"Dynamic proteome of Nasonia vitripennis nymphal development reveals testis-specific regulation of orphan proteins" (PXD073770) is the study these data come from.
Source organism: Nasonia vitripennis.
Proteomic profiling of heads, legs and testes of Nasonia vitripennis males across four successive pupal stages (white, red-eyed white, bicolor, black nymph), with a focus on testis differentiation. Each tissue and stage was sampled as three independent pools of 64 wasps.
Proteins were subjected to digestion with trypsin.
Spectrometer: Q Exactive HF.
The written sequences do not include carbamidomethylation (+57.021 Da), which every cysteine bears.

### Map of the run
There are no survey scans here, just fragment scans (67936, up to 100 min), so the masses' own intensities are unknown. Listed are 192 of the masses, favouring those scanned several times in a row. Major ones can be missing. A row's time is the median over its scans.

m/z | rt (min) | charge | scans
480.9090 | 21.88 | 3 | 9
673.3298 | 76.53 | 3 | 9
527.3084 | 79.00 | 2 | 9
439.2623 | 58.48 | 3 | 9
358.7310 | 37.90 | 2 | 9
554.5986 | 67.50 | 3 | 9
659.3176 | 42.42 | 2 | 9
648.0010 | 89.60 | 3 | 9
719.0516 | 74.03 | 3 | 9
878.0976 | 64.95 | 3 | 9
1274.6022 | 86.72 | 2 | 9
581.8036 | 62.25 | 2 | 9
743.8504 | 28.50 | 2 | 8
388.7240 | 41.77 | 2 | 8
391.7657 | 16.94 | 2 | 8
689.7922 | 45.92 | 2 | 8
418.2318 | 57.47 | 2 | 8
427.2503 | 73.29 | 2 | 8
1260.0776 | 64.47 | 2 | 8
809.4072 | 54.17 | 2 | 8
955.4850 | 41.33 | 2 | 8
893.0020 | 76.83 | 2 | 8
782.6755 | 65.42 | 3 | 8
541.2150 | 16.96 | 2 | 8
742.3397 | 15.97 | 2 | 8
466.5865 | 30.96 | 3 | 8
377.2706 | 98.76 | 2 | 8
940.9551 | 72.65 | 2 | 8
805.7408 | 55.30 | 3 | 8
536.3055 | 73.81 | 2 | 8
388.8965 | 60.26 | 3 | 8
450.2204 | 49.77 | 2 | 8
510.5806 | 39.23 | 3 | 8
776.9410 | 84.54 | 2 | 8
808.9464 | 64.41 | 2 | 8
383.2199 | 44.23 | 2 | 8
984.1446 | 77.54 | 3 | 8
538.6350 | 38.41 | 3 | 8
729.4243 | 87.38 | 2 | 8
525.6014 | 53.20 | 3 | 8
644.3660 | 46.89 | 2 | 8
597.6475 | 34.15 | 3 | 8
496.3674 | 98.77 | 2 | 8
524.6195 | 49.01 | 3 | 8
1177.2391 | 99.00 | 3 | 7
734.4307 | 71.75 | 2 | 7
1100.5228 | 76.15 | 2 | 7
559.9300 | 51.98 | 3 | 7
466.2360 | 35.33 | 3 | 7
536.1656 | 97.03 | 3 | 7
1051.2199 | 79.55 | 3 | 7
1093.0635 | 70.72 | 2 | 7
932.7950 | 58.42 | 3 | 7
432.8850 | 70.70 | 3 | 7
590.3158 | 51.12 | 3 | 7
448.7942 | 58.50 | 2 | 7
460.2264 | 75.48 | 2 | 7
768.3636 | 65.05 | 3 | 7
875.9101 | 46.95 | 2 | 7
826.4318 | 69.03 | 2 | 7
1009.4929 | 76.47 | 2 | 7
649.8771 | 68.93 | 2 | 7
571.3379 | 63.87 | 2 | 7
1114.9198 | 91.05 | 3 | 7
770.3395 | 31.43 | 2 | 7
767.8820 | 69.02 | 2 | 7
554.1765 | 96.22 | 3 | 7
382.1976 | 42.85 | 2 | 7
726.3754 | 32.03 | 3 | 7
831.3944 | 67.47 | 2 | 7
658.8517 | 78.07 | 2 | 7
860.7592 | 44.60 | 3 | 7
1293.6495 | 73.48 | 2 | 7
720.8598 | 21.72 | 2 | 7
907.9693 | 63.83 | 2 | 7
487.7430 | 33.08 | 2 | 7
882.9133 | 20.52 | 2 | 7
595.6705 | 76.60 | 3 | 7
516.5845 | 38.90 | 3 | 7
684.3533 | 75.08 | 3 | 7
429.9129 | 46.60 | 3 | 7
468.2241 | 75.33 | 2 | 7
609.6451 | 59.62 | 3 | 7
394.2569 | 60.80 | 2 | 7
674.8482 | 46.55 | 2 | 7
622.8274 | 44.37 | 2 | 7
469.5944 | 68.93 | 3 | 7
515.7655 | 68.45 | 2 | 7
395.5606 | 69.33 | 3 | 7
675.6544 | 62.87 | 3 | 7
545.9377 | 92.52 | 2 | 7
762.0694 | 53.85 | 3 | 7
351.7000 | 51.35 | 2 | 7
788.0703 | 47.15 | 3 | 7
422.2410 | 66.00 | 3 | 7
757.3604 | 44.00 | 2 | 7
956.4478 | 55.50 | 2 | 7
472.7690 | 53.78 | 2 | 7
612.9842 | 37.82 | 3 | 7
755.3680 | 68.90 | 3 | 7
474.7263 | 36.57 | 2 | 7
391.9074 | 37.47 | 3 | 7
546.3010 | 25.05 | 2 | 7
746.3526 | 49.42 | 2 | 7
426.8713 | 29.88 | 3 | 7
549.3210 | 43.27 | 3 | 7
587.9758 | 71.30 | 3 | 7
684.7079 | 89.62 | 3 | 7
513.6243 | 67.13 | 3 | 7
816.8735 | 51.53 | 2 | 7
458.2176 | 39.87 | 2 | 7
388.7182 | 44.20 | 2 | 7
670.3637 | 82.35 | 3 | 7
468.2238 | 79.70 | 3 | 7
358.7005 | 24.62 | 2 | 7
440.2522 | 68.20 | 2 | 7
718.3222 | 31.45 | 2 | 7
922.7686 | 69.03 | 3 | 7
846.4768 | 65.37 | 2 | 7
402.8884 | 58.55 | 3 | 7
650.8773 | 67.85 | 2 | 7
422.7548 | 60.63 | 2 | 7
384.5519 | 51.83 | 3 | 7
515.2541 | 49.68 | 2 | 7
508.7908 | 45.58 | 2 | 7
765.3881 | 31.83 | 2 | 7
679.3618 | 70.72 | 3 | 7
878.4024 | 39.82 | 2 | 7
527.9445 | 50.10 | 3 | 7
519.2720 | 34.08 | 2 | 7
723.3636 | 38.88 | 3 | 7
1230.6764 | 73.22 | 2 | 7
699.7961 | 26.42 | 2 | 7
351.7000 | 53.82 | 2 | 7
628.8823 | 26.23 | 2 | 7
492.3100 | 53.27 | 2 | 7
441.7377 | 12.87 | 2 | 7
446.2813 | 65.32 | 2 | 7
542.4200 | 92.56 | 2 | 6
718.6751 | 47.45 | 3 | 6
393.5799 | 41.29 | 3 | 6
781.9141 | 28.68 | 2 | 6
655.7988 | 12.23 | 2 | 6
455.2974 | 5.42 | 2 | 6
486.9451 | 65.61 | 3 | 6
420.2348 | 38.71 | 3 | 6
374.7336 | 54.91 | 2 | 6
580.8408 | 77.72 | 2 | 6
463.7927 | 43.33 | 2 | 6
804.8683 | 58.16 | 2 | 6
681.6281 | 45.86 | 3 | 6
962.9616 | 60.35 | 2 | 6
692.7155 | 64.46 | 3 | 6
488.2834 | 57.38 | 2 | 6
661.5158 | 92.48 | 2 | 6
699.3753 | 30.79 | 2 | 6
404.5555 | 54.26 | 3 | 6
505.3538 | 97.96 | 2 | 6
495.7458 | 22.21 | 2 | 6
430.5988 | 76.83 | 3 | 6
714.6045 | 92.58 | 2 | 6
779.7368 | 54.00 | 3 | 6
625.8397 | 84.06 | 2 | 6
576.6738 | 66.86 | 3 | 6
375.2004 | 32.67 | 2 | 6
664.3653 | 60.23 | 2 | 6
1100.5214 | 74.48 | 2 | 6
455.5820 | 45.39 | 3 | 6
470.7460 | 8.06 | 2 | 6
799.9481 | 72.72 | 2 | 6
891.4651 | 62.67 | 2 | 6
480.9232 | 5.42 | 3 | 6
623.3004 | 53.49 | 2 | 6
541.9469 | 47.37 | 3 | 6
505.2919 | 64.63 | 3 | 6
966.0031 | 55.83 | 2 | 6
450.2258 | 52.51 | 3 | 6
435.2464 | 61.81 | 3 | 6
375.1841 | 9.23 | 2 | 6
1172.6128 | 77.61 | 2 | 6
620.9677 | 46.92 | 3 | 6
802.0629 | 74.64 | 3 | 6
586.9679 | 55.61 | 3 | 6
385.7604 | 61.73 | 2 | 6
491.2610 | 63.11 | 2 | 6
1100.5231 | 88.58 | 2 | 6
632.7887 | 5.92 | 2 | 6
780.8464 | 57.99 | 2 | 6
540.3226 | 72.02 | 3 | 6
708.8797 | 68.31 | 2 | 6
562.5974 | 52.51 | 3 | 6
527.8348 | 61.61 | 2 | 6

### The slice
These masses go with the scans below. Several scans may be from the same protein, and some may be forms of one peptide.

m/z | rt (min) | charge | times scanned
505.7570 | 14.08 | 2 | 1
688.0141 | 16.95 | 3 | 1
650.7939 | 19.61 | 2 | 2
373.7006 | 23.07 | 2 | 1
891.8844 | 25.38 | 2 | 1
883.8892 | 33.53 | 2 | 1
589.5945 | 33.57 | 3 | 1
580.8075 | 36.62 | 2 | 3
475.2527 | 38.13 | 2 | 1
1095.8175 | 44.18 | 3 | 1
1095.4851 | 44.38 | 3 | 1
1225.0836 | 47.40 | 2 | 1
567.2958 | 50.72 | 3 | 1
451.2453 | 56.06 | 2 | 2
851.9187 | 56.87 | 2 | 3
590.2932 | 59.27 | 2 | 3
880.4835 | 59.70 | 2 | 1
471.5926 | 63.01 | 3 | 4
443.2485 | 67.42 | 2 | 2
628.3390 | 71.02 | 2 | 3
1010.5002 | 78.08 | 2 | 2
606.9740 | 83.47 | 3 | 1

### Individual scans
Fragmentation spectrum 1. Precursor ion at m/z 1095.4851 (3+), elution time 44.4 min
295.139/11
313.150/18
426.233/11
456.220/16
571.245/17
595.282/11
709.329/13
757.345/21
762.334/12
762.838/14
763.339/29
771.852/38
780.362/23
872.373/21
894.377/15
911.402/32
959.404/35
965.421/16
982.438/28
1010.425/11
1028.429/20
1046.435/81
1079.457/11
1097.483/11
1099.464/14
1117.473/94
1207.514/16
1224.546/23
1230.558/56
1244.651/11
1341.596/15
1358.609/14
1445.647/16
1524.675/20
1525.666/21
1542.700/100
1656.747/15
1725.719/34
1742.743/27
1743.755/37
Peptide: QSHELNAMANQSTESNPSQLASSDSVDHTQA
Estimated probability: 0.99
Source protein: BSD domain-containing protein (100121657, A0A7M7Q613)
Peak annotations: 295.139 (PSQ-H2O internal) | 313.150 (PSQ internal) | 426.233 (PSQL internal) | 456.220 (y4) | 571.245 (y5) | 595.282 (b5) | 709.329 (b6) | 757.345 (y7) | 762.334 (b14-H2O²⁺) | 762.838 (b14-H2O²⁺ M+1) | 763.339 (b7-NH3) | 771.852 (y15²⁺) | 780.362 (b7) | 872.373 (y8) | 894.377 (b8-NH3) | 911.402 (b8) | 959.404 (y9) | 965.421 (b9-NH3) | 982.438 (b9) | 1028.429 (y10-H2O) | 1046.435 (y10) | 1079.457 (b10-NH3) | 1099.464 (y11-H2O) | 1117.473 (y11) | 1207.514 (b11-NH3) | 1224.546 (b11) | 1230.558 (y12) | 1341.596 (y13-NH3) | 1358.609 (y13) | 1445.647 (y14) | 1525.666 (y15-NH3) | 1542.700 (y15) | 1656.747 (y16) | 1725.719 (b16-NH3) | 1742.743 (b16) | 1743.755 (b16 M+1)

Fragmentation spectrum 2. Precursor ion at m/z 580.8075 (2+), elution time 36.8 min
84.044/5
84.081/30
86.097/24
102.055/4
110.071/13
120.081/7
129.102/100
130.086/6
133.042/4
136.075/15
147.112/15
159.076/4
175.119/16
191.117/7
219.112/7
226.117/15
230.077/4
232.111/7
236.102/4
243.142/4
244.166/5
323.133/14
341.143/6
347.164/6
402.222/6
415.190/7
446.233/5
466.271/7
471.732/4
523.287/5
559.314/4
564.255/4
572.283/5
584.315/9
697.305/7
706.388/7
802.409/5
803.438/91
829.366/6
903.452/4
Peptide: DNKPFLVGDR
Estimated probability: 0.99
Source protein: glutathione transferase (100118227, A0A7M6UDL9)
Peak annotations: 84.081 (Imm-K-NH3) | 86.097 (Imm-L/I) | 120.081 (Imm-F) | 175.119 (y1) | 230.077 (b2) | 341.143 (b3-NH3) | 347.164 (y3) | 402.222 (y7²⁺) | 446.233 (y4) | 466.271 (y8²⁺) | 523.287 (y9²⁺) | 559.314 (y5) | 572.283 (parent-NH3²⁺) | 706.388 (y6) | 803.438 (y7)

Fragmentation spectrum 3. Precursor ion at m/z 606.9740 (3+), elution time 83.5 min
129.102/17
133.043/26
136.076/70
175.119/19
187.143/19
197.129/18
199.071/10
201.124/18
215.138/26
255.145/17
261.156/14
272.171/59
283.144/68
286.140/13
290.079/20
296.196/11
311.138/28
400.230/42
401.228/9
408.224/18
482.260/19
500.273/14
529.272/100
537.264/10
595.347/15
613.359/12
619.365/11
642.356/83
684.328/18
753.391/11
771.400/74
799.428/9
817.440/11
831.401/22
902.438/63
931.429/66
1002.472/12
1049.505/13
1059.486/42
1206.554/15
Peptide: ITVADLFGACEIEQPR
Estimated probability: 0.99
Source protein: glutathione transferase (100118227, A0A7M6UDL9)
Peak annotations: 133.043 (Imm-C(cam)) | 175.119 (y1) | 187.143 (a2) | 197.129 (b2-H2O) | 201.124 (TV internal) | 215.138 (b2) | 255.145 (y2-NH3) | 272.171 (y2) | 286.140 (VAD internal) | 290.079 (CE internal) | 296.196 (b3-H2O) | 400.230 (y3) | 482.260 (b5-H2O) | 500.273 (b5) | 529.272 (y4) | 595.347 (b6-H2O) | 613.359 (b6) | 642.356 (y5) | 753.391 (y6-H2O) | 771.400 (y6) | 799.428 (b8-H2O) | 817.440 (b8) | 931.429 (y7) | 1002.472 (y8) | 1059.486 (y9) | 1206.554 (y10)

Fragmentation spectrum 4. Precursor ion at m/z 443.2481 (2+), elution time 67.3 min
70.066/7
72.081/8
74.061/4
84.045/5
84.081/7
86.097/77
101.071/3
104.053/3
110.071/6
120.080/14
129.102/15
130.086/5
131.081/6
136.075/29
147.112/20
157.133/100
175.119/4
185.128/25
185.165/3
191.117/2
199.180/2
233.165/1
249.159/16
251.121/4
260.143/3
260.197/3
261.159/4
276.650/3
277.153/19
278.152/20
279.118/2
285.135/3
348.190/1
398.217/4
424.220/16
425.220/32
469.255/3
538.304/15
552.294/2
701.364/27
Peptide: ALYIFMK
Estimated probability: 0.99
Source protein: glutathione transferase (100118227, A0A7M6UDL9)
Peak annotations: 84.081 (Imm-K-NH3) | 86.097 (Imm-L/I) | 104.053 (Imm-M) | 120.080 (Imm-F) | 129.102 (y1-H2O) | 130.086 (y1-NH3) | 136.075 (Imm-Y) | 147.112 (y1) | 157.133 (a2) | 185.128 (b2) | 233.165 (IF-CO internal) | 249.159 (LY-CO internal) | 260.143 (y2-H2O) | 261.159 (IF internal) | 277.153 (LY internal) | 278.152 (y2) | 348.190 (b3) | 424.220 (YIF internal) | 425.220 (y3) | 538.304 (y4) | 701.364 (y5)

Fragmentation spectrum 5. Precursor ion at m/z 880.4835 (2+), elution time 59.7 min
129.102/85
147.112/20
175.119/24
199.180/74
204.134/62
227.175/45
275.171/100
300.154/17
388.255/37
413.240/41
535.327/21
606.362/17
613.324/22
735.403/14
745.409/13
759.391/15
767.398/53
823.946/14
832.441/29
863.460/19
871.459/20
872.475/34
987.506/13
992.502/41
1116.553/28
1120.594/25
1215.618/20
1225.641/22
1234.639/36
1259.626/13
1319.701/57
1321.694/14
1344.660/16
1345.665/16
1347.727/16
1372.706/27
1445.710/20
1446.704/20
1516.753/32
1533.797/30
Peptide: LIADLNKEQEAFIAGK
Estimated probability: 0.99
Source protein: BSD domain-containing protein (100121657, A0A7M7Q613)
Peak annotations: 129.102 (y1-H2O) | 147.112 (y1) | 199.180 (a2) | 204.134 (y2) | 227.175 (b2) | 275.171 (y3) | 300.154 (IAD internal) | 388.255 (y4) | 413.240 (b4) | 535.327 (y5) | 606.362 (y6) | 613.324 (b11²⁺) | 735.403 (y7) | 767.398 (y14²⁺) | 823.946 (y15²⁺) | 863.460 (y8) | 992.502 (y9) | 1120.594 (y10) | 1225.641 (b11) | 1234.639 (y11) | 1347.727 (y12) | 1372.706 (b12) | 1516.753 (y14-NH3) | 1533.797 (y14)

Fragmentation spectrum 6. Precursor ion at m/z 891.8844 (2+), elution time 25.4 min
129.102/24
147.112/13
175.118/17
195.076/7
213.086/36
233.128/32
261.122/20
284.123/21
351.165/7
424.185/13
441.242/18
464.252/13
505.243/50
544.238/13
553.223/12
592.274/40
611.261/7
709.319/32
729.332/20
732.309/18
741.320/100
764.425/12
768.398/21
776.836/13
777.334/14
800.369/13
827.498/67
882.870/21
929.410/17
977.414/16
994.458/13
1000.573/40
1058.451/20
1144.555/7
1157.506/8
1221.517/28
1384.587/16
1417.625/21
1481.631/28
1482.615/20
Peptide: ETAPYYEEAHSPM(ox)NK
Estimated probability: 0.99
Source protein: glutathione transferase (100118227, A0A7M6UDL9)
Peak annotations: 129.102 (y1-H2O) | 147.112 (y1) | 213.086 (b2-H2O) | 233.128 (PY-CO internal) | 261.122 (PY internal) | 284.123 (b3-H2O) | 424.185 (PYY internal) | 441.242 (y4-CH4SO) | 505.243 (y4) | 544.238 (b5-H2O) | 592.274 (y5) | 611.261 (y10²⁺) | 709.319 (y12-CH4SO²⁺) | 729.332 (y6) | 732.309 (y12-H2O²⁺) | 741.320 (y12²⁺) | 776.836 (y13²⁺) | 777.334 (y13²⁺ M+1) | 800.369 (y7) | 882.870 (parent-H2O²⁺) | 929.410 (y8) | 994.458 (y9-CH4SO) | 1058.451 (y9) | 1221.517 (y10) | 1384.587 (y11) | 1417.625 (y12-CH4SO) | 1481.631 (y12)

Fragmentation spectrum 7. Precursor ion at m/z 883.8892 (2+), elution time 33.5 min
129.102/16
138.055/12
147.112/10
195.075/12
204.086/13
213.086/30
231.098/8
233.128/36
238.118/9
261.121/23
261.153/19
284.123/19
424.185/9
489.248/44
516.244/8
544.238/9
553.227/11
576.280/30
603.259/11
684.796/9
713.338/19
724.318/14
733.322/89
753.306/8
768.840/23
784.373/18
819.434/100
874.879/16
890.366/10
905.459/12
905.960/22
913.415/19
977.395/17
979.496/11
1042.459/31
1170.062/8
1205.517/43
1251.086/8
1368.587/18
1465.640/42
Against scan 6, this peptide measures about 15.99 Da lighter. Recurring here: scan 6's y1. Shifted by that mass: that scan's y4 to 489.248, y5 to 576.280, y6 to 713.338, y7 to 784.373, y8 to 913.415.
Peptide: ETAPYYEEAHSPMNK
Estimated probability: 0.99
Source protein: glutathione transferase (100118227, A0A7M6UDL9)
Peak annotations: 129.102 (y1-H2O) | 147.112 (y1) | 213.086 (b2-H2O) | 231.098 (b2) | 233.128 (PY-CO internal) | 261.121 (PY internal) | 261.153 (y2) | 284.123 (b3-H2O) | 424.185 (PYY internal) | 489.248 (y4) | 544.238 (b5-H2O) | 553.227 (PYYE internal) | 576.280 (y5) | 603.259 (y10²⁺) | 684.796 (y11²⁺) | 713.338 (y6) | 724.318 (y12-H2O²⁺) | 733.322 (y12²⁺) | 753.306 (PYYEEA internal) | 768.840 (y13²⁺) | 784.373 (y7) | 874.879 (parent-H2O²⁺) | 913.415 (y8) | 1042.459 (y9) | 1205.517 (y10) | 1368.587 (y11) | 1465.640 (y12)

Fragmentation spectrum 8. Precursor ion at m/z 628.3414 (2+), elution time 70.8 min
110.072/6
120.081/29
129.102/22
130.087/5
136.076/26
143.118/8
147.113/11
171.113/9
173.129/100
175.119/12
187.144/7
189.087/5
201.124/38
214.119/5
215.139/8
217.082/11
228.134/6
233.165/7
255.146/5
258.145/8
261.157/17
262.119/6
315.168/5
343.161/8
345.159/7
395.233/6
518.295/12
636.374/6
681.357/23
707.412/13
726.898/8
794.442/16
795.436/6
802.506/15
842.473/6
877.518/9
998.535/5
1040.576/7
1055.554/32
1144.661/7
Peptide: SLGGFLYSAVNK
Estimated probability: 0.90
Source protein: BSD domain-containing protein (100121657, A0A7M7Q613)
Peak annotations: 120.081 (Imm-F) | 129.102 (y1-H2O) | 130.087 (y1-NH3) | 136.076 (Imm-Y) | 143.118 (LG-CO internal) | 147.113 (y1) | 171.113 (LG internal) | 173.129 (a2) | 201.124 (b2) | 214.119 (VN internal) | 228.134 (LGG internal) | 258.145 (b3) | 261.157 (y2) | 262.119 (GGF internal) | 315.168 (b4) | 518.295 (y5) | 681.357 (y6) | 794.442 (y7) | 998.535 (y9) | 1055.554 (y10)

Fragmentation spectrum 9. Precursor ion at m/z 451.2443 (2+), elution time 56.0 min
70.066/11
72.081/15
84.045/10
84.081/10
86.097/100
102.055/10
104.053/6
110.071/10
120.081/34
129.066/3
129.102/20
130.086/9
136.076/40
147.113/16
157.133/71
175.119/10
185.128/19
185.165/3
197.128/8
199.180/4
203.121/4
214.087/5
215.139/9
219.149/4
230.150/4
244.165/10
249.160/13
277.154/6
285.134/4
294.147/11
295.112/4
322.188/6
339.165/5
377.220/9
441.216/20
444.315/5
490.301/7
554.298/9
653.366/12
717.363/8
Compared with scan 4, the neutral mass is about 15.99 Da heavier. Shared peaks include scan 4's b2 and y1. Shifted by that mass: scan 4's y2 to 294.147, y3 to 441.216, y4 to 554.298, y5 to 717.363.
Peptide: ALYIFM(ox)K
Estimated probability: 0.99
Source protein: glutathione transferase (100118227, A0A7M6UDL9)
Peak annotations: 84.081 (Imm-K-NH3) | 86.097 (Imm-L/I) | 104.053 (Imm-M) | 120.081 (Imm-F) | 129.102 (y1-H2O) | 130.086 (y1-NH3) | 136.076 (Imm-Y) | 147.113 (y1) | 157.133 (a2) | 185.128 (b2) | 230.150 (y2-CH4SO) | 249.160 (LY-CO internal) | 277.154 (LY internal) | 294.147 (y2) | 295.112 (FM(ox) internal) | 377.220 (y3-CH4SO) | 441.216 (y3) | 490.301 (y4-CH4SO) | 554.298 (y4) | 653.366 (y5-CH4SO) | 717.363 (y5)

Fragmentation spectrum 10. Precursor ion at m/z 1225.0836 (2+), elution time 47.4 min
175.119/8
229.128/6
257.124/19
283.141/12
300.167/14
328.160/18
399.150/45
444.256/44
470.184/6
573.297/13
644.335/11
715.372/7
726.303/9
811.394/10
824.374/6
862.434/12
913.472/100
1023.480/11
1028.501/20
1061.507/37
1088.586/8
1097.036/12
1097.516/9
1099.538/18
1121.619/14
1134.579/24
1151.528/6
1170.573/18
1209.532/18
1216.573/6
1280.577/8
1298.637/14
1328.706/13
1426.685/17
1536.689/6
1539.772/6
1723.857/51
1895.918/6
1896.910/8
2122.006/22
Peptide: GGAAAPEGDPSLQQAADPTAAEPATR
Estimated probability: 0.99
Source protein: BSD domain-containing protein (100121657, A0A7M7Q613)
Peak annotations: 175.119 (y1) | 229.128 (a4) | 257.124 (b4) | 300.167 (a5) | 328.160 (b5) | 399.150 (PEGD internal) | 444.256 (y4) | 573.297 (y5) | 644.335 (y6) | 715.372 (y7) | 726.303 (b9) | 862.434 (y17²⁺) | 913.472 (y9) | 1023.480 (b12) | 1028.501 (y10) | 1061.507 (y21²⁺) | 1099.538 (y11) | 1151.528 (b13) | 1170.573 (y12) | 1216.573 (parent-NH3²⁺) | 1298.637 (y13) | 1426.685 (y14) | 1536.689 (b17) | 1539.772 (y15) | 1723.857 (y17) | 1895.918 (y19) | 1896.910 (y19 M+1) | 2122.006 (y21)

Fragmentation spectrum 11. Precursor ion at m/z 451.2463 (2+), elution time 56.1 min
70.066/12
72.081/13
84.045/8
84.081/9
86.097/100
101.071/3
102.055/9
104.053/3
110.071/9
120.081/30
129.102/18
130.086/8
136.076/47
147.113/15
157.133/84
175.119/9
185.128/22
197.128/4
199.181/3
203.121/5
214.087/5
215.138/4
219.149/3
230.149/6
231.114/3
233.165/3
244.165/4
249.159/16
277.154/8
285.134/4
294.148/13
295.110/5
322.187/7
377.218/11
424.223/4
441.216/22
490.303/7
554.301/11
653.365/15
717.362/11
Same precursor as scan 9 and at about the same time. The peaks in common include that scan's b2, y1, y2, y3, y4 and y5.
Peptide: ALYIFM(ox)K
Estimated probability: 0.99
Source protein: glutathione transferase (100118227, A0A7M6UDL9)
Peak annotations: 84.081 (Imm-K-NH3) | 86.097 (Imm-L/I) | 104.053 (Imm-M) | 120.081 (Imm-F) | 129.102 (y1-H2O) | 130.086 (y1-NH3) | 136.076 (Imm-Y) | 147.113 (y1) | 157.133 (a2) | 185.128 (b2) | 230.149 (y2-CH4SO) | 249.159 (LY-CO internal) | 277.154 (LY internal) | 294.148 (y2) | 295.110 (FM(ox) internal) | 377.218 (y3-CH4SO) | 424.223 (YIF internal) | 441.216 (y3) | 490.303 (y4-CH4SO) | 554.301 (y4) | 653.365 (y5-CH4SO) | 717.362 (y5)

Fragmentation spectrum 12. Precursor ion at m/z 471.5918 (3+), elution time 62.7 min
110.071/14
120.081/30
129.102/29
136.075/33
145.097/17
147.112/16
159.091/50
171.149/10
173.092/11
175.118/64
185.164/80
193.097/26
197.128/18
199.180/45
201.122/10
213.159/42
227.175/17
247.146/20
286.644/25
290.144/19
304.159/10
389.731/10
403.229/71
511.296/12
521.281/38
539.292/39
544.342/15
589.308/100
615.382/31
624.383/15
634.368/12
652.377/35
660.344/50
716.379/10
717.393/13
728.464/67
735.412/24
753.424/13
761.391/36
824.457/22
Peptide: EGRPVLTAWLDR
Estimated probability: 0.99
Source protein: glutathione transferase (100118227, A0A7M6UDL9)
Peak annotations: 145.097 (TA-CO internal) | 159.091 (Imm-W) | 173.092 (TA internal) | 175.118 (y1) | 185.164 (VL-CO internal) | 197.128 (PV internal) | 213.159 (VL internal) | 286.644 (y4-NH3²⁺) | 290.144 (y2) | 403.229 (y3) | 511.296 (a5) | 521.281 (b5-H2O) | 539.292 (b5) | 589.308 (y4) | 624.383 (a6) | 634.368 (b6-H2O) | 652.377 (b6) | 660.344 (y5) | 735.412 (b7-H2O) | 753.424 (b7) | 761.391 (y6) | 824.457 (b8)

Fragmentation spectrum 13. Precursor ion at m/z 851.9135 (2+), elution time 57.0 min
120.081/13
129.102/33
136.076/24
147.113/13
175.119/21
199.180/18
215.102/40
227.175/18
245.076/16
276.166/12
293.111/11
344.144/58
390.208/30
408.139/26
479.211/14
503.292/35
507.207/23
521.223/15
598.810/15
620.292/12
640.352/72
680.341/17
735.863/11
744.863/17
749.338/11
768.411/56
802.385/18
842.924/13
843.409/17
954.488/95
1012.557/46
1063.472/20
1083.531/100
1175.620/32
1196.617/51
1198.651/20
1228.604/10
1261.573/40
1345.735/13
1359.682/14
Peptide: VDEYLEWQHLNTR
Estimated probability: 0.99
Source protein: glutathione transferase (100118227, A0A7M6UDL9)
Peak annotations: 136.076 (Imm-Y) | 175.119 (y1) | 215.102 (b2) | 245.076 (DE internal) | 276.166 (y2) | 293.111 (EY internal) | 344.144 (b3) | 390.208 (y3) | 408.139 (DEY internal) | 479.211 (a4) | 503.292 (y4) | 507.207 (b4) | 521.223 (DEYL internal) | 598.810 (y9²⁺) | 620.292 (b5) | 640.352 (y5) | 680.341 (y10²⁺) | 735.863 (y11-H2O²⁺) | 744.863 (y11²⁺) | 749.338 (b6) | 768.411 (y6) | 802.385 (y12²⁺) | 954.488 (y7) | 1063.472 (b8) | 1083.531 (y8) | 1196.617 (y9) | 1359.682 (y10)

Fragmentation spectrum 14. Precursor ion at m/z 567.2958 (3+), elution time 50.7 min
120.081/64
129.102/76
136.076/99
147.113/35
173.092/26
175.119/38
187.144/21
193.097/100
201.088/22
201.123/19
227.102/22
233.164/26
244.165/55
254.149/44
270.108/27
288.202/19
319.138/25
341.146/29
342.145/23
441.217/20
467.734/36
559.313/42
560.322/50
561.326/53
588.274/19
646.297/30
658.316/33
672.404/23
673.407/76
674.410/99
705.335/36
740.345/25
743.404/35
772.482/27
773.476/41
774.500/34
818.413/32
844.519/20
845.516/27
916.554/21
Peptide: GTILPETSIESHYPR
Estimated probability: 0.60
Source protein: DOMON domain-containing protein (100115632, A0A7M7G2A3), if the peptide is right
Peak annotations: 136.076 (Imm-Y) | 175.119 (y1) | 244.165 (a3) | 254.149 (b3-H2O) | 658.316 (y11²⁺)

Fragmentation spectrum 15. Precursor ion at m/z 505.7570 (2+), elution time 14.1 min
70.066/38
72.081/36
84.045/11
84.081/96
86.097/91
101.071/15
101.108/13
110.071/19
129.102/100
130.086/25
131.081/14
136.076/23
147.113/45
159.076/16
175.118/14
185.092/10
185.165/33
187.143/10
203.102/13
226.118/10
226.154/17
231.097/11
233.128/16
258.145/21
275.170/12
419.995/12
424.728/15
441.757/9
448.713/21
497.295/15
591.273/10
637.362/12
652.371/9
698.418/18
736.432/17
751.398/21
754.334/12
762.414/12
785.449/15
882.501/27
Peptide: unidentified

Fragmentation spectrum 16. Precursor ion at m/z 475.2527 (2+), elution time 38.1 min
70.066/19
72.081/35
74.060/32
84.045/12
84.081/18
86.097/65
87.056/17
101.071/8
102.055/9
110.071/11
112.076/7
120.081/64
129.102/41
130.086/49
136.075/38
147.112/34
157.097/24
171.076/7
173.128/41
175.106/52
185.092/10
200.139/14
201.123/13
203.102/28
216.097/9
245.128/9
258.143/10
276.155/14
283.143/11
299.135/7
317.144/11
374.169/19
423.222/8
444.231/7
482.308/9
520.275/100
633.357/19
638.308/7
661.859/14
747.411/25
Peptide: TTNIPFEK
Estimated probability: 0.99
Source protein: glutathione transferase (100118227, A0A7M6UDL9)
Peak annotations: 70.066 (Imm-P) | 74.060 (a1) | 84.045 (Imm-E-H2O) | 84.081 (Imm-K-NH3) | 86.097 (Imm-L/I) | 87.056 (Imm-N) | 102.055 (Imm-E) | 120.081 (Imm-F) | 129.102 (y1-H2O) | 130.086 (y1-NH3) | 147.112 (y1) | 175.106 (a2) | 185.092 (b2-H2O) | 203.102 (b2) | 216.097 (TN internal) | 245.128 (PF internal) | 258.143 (y2-H2O) | 276.155 (y2) | 299.135 (b3-H2O) | 317.144 (b3) | 374.169 (PFE internal) | 423.222 (y3) | 520.275 (y4) | 633.357 (y5)

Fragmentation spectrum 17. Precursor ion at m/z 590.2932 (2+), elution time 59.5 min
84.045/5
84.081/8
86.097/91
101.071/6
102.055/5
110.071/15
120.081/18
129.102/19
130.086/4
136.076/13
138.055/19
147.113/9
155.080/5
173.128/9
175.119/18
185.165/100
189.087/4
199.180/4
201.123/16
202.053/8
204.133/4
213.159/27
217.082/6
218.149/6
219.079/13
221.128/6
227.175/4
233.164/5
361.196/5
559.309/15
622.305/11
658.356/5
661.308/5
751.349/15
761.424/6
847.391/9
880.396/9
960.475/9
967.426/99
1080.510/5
Peptide: VISEENFWR
Estimated probability: 0.99
Source protein: BSD domain-containing protein (100121657, A0A7M7Q613)
Peak annotations: 84.045 (Imm-E-H2O) | 86.097 (Imm-L/I) | 102.055 (Imm-E) | 120.081 (Imm-F) | 173.128 (IS-CO internal) | 175.119 (y1) | 185.165 (a2) | 189.087 (SE-CO internal) | 201.123 (IS internal) | 213.159 (b2) | 217.082 (SE internal) | 361.196 (y2) | 622.305 (y4) | 751.349 (y5) | 880.396 (y6) | 967.426 (y7) | 1080.510 (y8)

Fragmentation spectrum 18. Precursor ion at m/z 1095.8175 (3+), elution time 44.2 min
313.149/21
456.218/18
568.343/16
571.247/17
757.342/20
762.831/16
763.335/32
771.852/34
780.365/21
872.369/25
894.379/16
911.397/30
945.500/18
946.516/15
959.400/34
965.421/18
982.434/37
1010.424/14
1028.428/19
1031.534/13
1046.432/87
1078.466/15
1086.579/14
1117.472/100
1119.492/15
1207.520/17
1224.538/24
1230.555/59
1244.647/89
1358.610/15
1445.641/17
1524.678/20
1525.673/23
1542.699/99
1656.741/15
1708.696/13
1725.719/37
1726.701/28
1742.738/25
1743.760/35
Peptide: QSHELNAMANQSTESNPSQLASSDSVDHTQA via the M+1 peak
Estimated probability: 0.98
Source protein: BSD domain-containing protein (100121657, A0A7M7Q613)
Peak annotations: 313.149 (PSQ internal) | 456.218 (y4) | 571.247 (y5) | 757.342 (y7) | 762.831 (b14-NH3²⁺) | 763.335 (b7-NH3) | 771.852 (y15²⁺) | 780.365 (b7) | 872.369 (y8) | 894.379 (b8-NH3) | 911.397 (b8) | 959.400 (y9) | 965.421 (b9-NH3) | 982.434 (b9) | 1028.428 (y10-H2O) | 1046.432 (y10) | 1078.466 (b10-H2O) | 1117.472 (y11) | 1207.520 (b11-NH3) | 1224.538 (b11) | 1230.555 (y12) | 1358.610 (y13) | 1445.641 (y14) | 1524.678 (y15-H2O) | 1525.673 (y15-NH3) | 1542.699 (y15) | 1656.741 (y16) | 1725.719 (b16-NH3) | 1742.738 (b16) | 1743.760 (y17)

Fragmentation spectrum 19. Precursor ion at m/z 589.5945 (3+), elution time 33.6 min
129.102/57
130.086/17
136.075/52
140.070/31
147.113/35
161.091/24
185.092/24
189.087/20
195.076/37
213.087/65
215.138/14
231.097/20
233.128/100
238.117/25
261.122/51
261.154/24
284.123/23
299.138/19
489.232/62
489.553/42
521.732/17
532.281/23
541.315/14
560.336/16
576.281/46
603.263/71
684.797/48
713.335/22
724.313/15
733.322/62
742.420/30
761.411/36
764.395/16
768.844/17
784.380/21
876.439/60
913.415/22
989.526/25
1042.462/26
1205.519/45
Same neutral mass as scan 7, in a different charge state and at about the same time. The peaks in common include scan 7's y7, y8, y9, y10, y10²⁺, y11²⁺, y12²⁺ and y13²⁺.
Peptide: ETAPYYEEAHSPMNK
Estimated probability: 0.99
Source protein: glutathione transferase (100118227, A0A7M6UDL9)
Peak annotations: 129.102 (y1-H2O) | 130.086 (y1-NH3) | 136.075 (Imm-Y) | 147.113 (y1) | 185.092 (SP internal) | 213.087 (b2-H2O) | 231.097 (b2) | 233.128 (PY-CO internal) | 261.122 (PY internal) | 261.154 (y2) | 284.123 (b3-H2O) | 521.732 (y9²⁺) | 576.281 (y5) | 603.263 (y10²⁺) | 684.797 (y11²⁺) | 713.335 (y6) | 724.313 (y12-H2O²⁺) | 733.322 (y12²⁺) | 768.844 (y13²⁺) | 784.380 (y7) | 913.415 (y8) | 1042.462 (y9) | 1205.519 (y10)

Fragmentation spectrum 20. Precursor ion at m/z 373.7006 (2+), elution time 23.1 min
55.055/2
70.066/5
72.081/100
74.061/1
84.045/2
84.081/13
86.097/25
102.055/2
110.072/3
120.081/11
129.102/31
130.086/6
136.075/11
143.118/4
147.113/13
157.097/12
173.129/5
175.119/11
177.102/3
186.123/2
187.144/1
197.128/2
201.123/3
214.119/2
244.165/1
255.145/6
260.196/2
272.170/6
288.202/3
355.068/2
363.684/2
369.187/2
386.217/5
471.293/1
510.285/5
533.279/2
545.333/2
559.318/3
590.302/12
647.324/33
Peptide: VGGFNPR
Estimated probability: 0.99
Source protein: glutathione transferase (100118227, A0A7M6UDL9)
Peak annotations: 70.066 (Imm-P) | 72.081 (Imm-V) | 120.081 (Imm-F) | 129.102 (a2) | 157.097 (b2) | 175.119 (y1) | 186.123 (a3) | 214.119 (b3) | 255.145 (y2-NH3) | 272.170 (y2) | 369.187 (y3-NH3) | 386.217 (y3) | 533.279 (y4) | 590.302 (y5) | 647.324 (y6)

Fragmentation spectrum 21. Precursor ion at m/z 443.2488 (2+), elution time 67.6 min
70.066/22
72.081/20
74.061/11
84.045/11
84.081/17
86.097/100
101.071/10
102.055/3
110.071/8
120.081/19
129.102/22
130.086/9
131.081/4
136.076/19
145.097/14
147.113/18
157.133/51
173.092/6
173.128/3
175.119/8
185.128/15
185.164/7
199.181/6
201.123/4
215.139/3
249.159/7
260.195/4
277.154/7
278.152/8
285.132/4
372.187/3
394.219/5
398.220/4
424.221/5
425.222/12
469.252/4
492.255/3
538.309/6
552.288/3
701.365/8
Same precursor as scan 4 and at about the same time. Recurring here: scan 4's b2, y1, y2, y3, y4 and y5.
Peptide: ALYIFMK
Estimated probability: 0.99
Source protein: glutathione transferase (100118227, A0A7M6UDL9)
Peak annotations: 84.081 (Imm-K-NH3) | 86.097 (Imm-L/I) | 120.081 (Imm-F) | 129.102 (y1-H2O) | 130.086 (y1-NH3) | 136.076 (Imm-Y) | 147.113 (y1) | 157.133 (a2) | 185.128 (b2) | 249.159 (LY-CO internal) | 277.154 (LY internal) | 278.152 (y2) | 424.221 (YIF internal) | 425.222 (y3) | 538.309 (y4) | 701.365 (y5)

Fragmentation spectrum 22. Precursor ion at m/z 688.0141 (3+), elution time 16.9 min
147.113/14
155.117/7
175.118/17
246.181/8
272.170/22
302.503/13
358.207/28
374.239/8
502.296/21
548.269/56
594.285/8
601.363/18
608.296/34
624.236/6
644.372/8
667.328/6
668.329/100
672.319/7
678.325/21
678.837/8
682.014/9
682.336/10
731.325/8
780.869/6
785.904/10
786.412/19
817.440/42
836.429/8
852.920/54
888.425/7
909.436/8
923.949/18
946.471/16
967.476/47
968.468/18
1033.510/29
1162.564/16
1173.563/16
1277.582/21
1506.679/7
Peptide: KSAAPTTKDESESEVQQVK
Estimated probability: 0.99
Source protein: BSD domain-containing protein (100121657, A0A7M7Q613)
Peak annotations: 147.113 (y1) | 246.181 (y2) | 358.207 (b4) | 374.239 (y3) | 502.296 (y4) | 601.363 (y5) | 672.319 (PTTKDE internal) | 682.014 (parent-H2O³⁺) | 682.336 (parent-NH3³⁺) | 731.325 (b14²⁺) | 780.869 (b15²⁺) | 817.440 (y7) | 852.920 (y15²⁺) | 888.425 (y16²⁺) | 923.949 (y17²⁺) | 946.471 (y8) | 967.476 (y18²⁺) | 1033.510 (y9) | 1162.564 (y10) | 1277.582 (y11)

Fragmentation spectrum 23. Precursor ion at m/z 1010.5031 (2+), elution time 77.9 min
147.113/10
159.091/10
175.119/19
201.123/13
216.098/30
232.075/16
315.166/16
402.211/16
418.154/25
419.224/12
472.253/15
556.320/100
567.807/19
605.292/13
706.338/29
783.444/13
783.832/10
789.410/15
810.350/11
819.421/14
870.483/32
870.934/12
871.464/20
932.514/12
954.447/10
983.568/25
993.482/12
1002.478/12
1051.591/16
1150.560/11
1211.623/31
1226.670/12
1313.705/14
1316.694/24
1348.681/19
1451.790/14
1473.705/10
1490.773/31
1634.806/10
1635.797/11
Peptide: SQVASSM(ox)SGWLSGGIPGLNR
Estimated probability: 0.99
Source protein: BSD domain-containing protein (100121657, A0A7M7Q613)
Peak annotations: 159.091 (Imm-W) | 175.119 (y1) | 216.098 (b2) | 315.166 (b3) | 556.320 (y5) | 783.444 (y8) | 870.483 (y9) | 983.568 (y10) | 1226.670 (y12) | 1313.705 (y13) | 1634.806 (y16) | 1635.797 (y16 M+1)

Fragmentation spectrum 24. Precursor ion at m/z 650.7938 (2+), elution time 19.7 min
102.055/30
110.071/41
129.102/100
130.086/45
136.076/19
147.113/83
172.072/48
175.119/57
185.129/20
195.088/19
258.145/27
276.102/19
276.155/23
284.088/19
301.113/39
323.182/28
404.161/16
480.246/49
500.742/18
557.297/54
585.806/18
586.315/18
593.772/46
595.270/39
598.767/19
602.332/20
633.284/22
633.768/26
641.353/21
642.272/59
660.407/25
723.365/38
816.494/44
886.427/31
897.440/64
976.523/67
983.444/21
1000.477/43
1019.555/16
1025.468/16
Peptide: NGENYKDGFEK
Estimated probability: 0.99
Source protein: glutathione transferase (100118227, A0A7M6UDL9)
Peak annotations: 102.055 (Imm-E) | 129.102 (y1-H2O) | 130.086 (y1-NH3) | 136.076 (Imm-Y) | 147.113 (y1) | 172.072 (b2) | 258.145 (y2-H2O) | 276.155 (y2) | 284.088 (b3-NH3) | 301.113 (b3) | 480.246 (y4) | 500.742 (y8²⁺) | 593.772 (y10²⁺) | 595.270 (y5) | 642.272 (parent-NH3²⁺) | 723.365 (y6) | 886.427 (y7) | 983.444 (y8-NH3) | 1000.477 (y8)
Probably co-isolated: KGHCGVAISTIR/2 at m/z 649.85, with 175.119 (y1) | 323.182 (b3) | 660.407 (y6) | 816.494 (y8) | 976.523 (y9)

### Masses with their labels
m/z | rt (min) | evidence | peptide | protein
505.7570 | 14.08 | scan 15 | unknown | -
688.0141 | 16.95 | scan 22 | KSAAPTTKDESESEVQQVK | BSD domain-containing protein (A0A7M7Q613)
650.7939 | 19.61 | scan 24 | NGENYKDGFEK | glutathione transferase (A0A7M6UDL9)
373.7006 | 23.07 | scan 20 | VGGFNPR | glutathione transferase (A0A7M6UDL9)
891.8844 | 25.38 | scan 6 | ETAPYYEEAHSPM(ox)NK | glutathione transferase (A0A7M6UDL9)
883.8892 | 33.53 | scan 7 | ETAPYYEEAHSPMNK | glutathione transferase (A0A7M6UDL9)
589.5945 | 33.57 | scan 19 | ETAPYYEEAHSPMNK | glutathione transferase (A0A7M6UDL9)
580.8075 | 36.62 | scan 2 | DNKPFLVGDR | glutathione transferase (A0A7M6UDL9)
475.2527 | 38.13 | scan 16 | TTNIPFEK | glutathione transferase (A0A7M6UDL9)
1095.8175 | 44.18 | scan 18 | QSHELNAMANQSTESNPSQLASSDSVDHTQA via the M+1 peak | BSD domain-containing protein (A0A7M7Q613)
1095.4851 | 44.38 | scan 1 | QSHELNAMANQSTESNPSQLASSDSVDHTQA | BSD domain-containing protein (A0A7M7Q613)
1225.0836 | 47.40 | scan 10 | GGAAAPEGDPSLQQAADPTAAEPATR | BSD domain-containing protein (A0A7M7Q613)
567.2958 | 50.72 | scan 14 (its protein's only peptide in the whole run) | GTILPETSIESHYPR (uncertain) | DOMON domain-containing protein (A0A7M7G2A3), if the peptide is right (rests on one peptide)
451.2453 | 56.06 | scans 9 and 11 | ALYIFM(ox)K | glutathione transferase (A0A7M6UDL9)
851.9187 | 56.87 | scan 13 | VDEYLEWQHLNTR | glutathione transferase (A0A7M6UDL9)
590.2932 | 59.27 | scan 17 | VISEENFWR | BSD domain-containing protein (A0A7M7Q613)
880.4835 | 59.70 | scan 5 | LIADLNKEQEAFIAGK | BSD domain-containing protein (A0A7M7Q613)
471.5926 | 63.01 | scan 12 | EGRPVLTAWLDR | glutathione transferase (A0A7M6UDL9)
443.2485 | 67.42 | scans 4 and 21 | ALYIFMK | glutathione transferase (A0A7M6UDL9)
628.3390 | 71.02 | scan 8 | SLGGFLYSAVNK | BSD domain-containing protein (A0A7M7Q613)
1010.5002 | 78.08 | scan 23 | SQVASSM(ox)SGWLSGGIPGLNR | BSD domain-containing protein (A0A7M7Q613)
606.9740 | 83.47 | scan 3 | ITVADLFGACEIEQPR | glutathione transferase (A0A7M6UDL9)

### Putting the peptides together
- Scans 1, 5, 8, 10, 17, 18, 22 and 23: 7 peptides of BSD domain-containing protein (100121657, A0A7M7Q613). These scans cover residues 58-103, 163-174, 208-223, 299-307, 318-348 and 359-377 of its 433 residues.
- Scans 2, 3, 4, 6, 7, 9, 11, 12, 13, 16, 19, 20, 21 and 24: 9 peptides of glutathione transferase (100118227, A0A7M6UDL9). These scans cover residues 16-30, 37-47, 95-107, 154-198 and 202-216 of its 227 residues.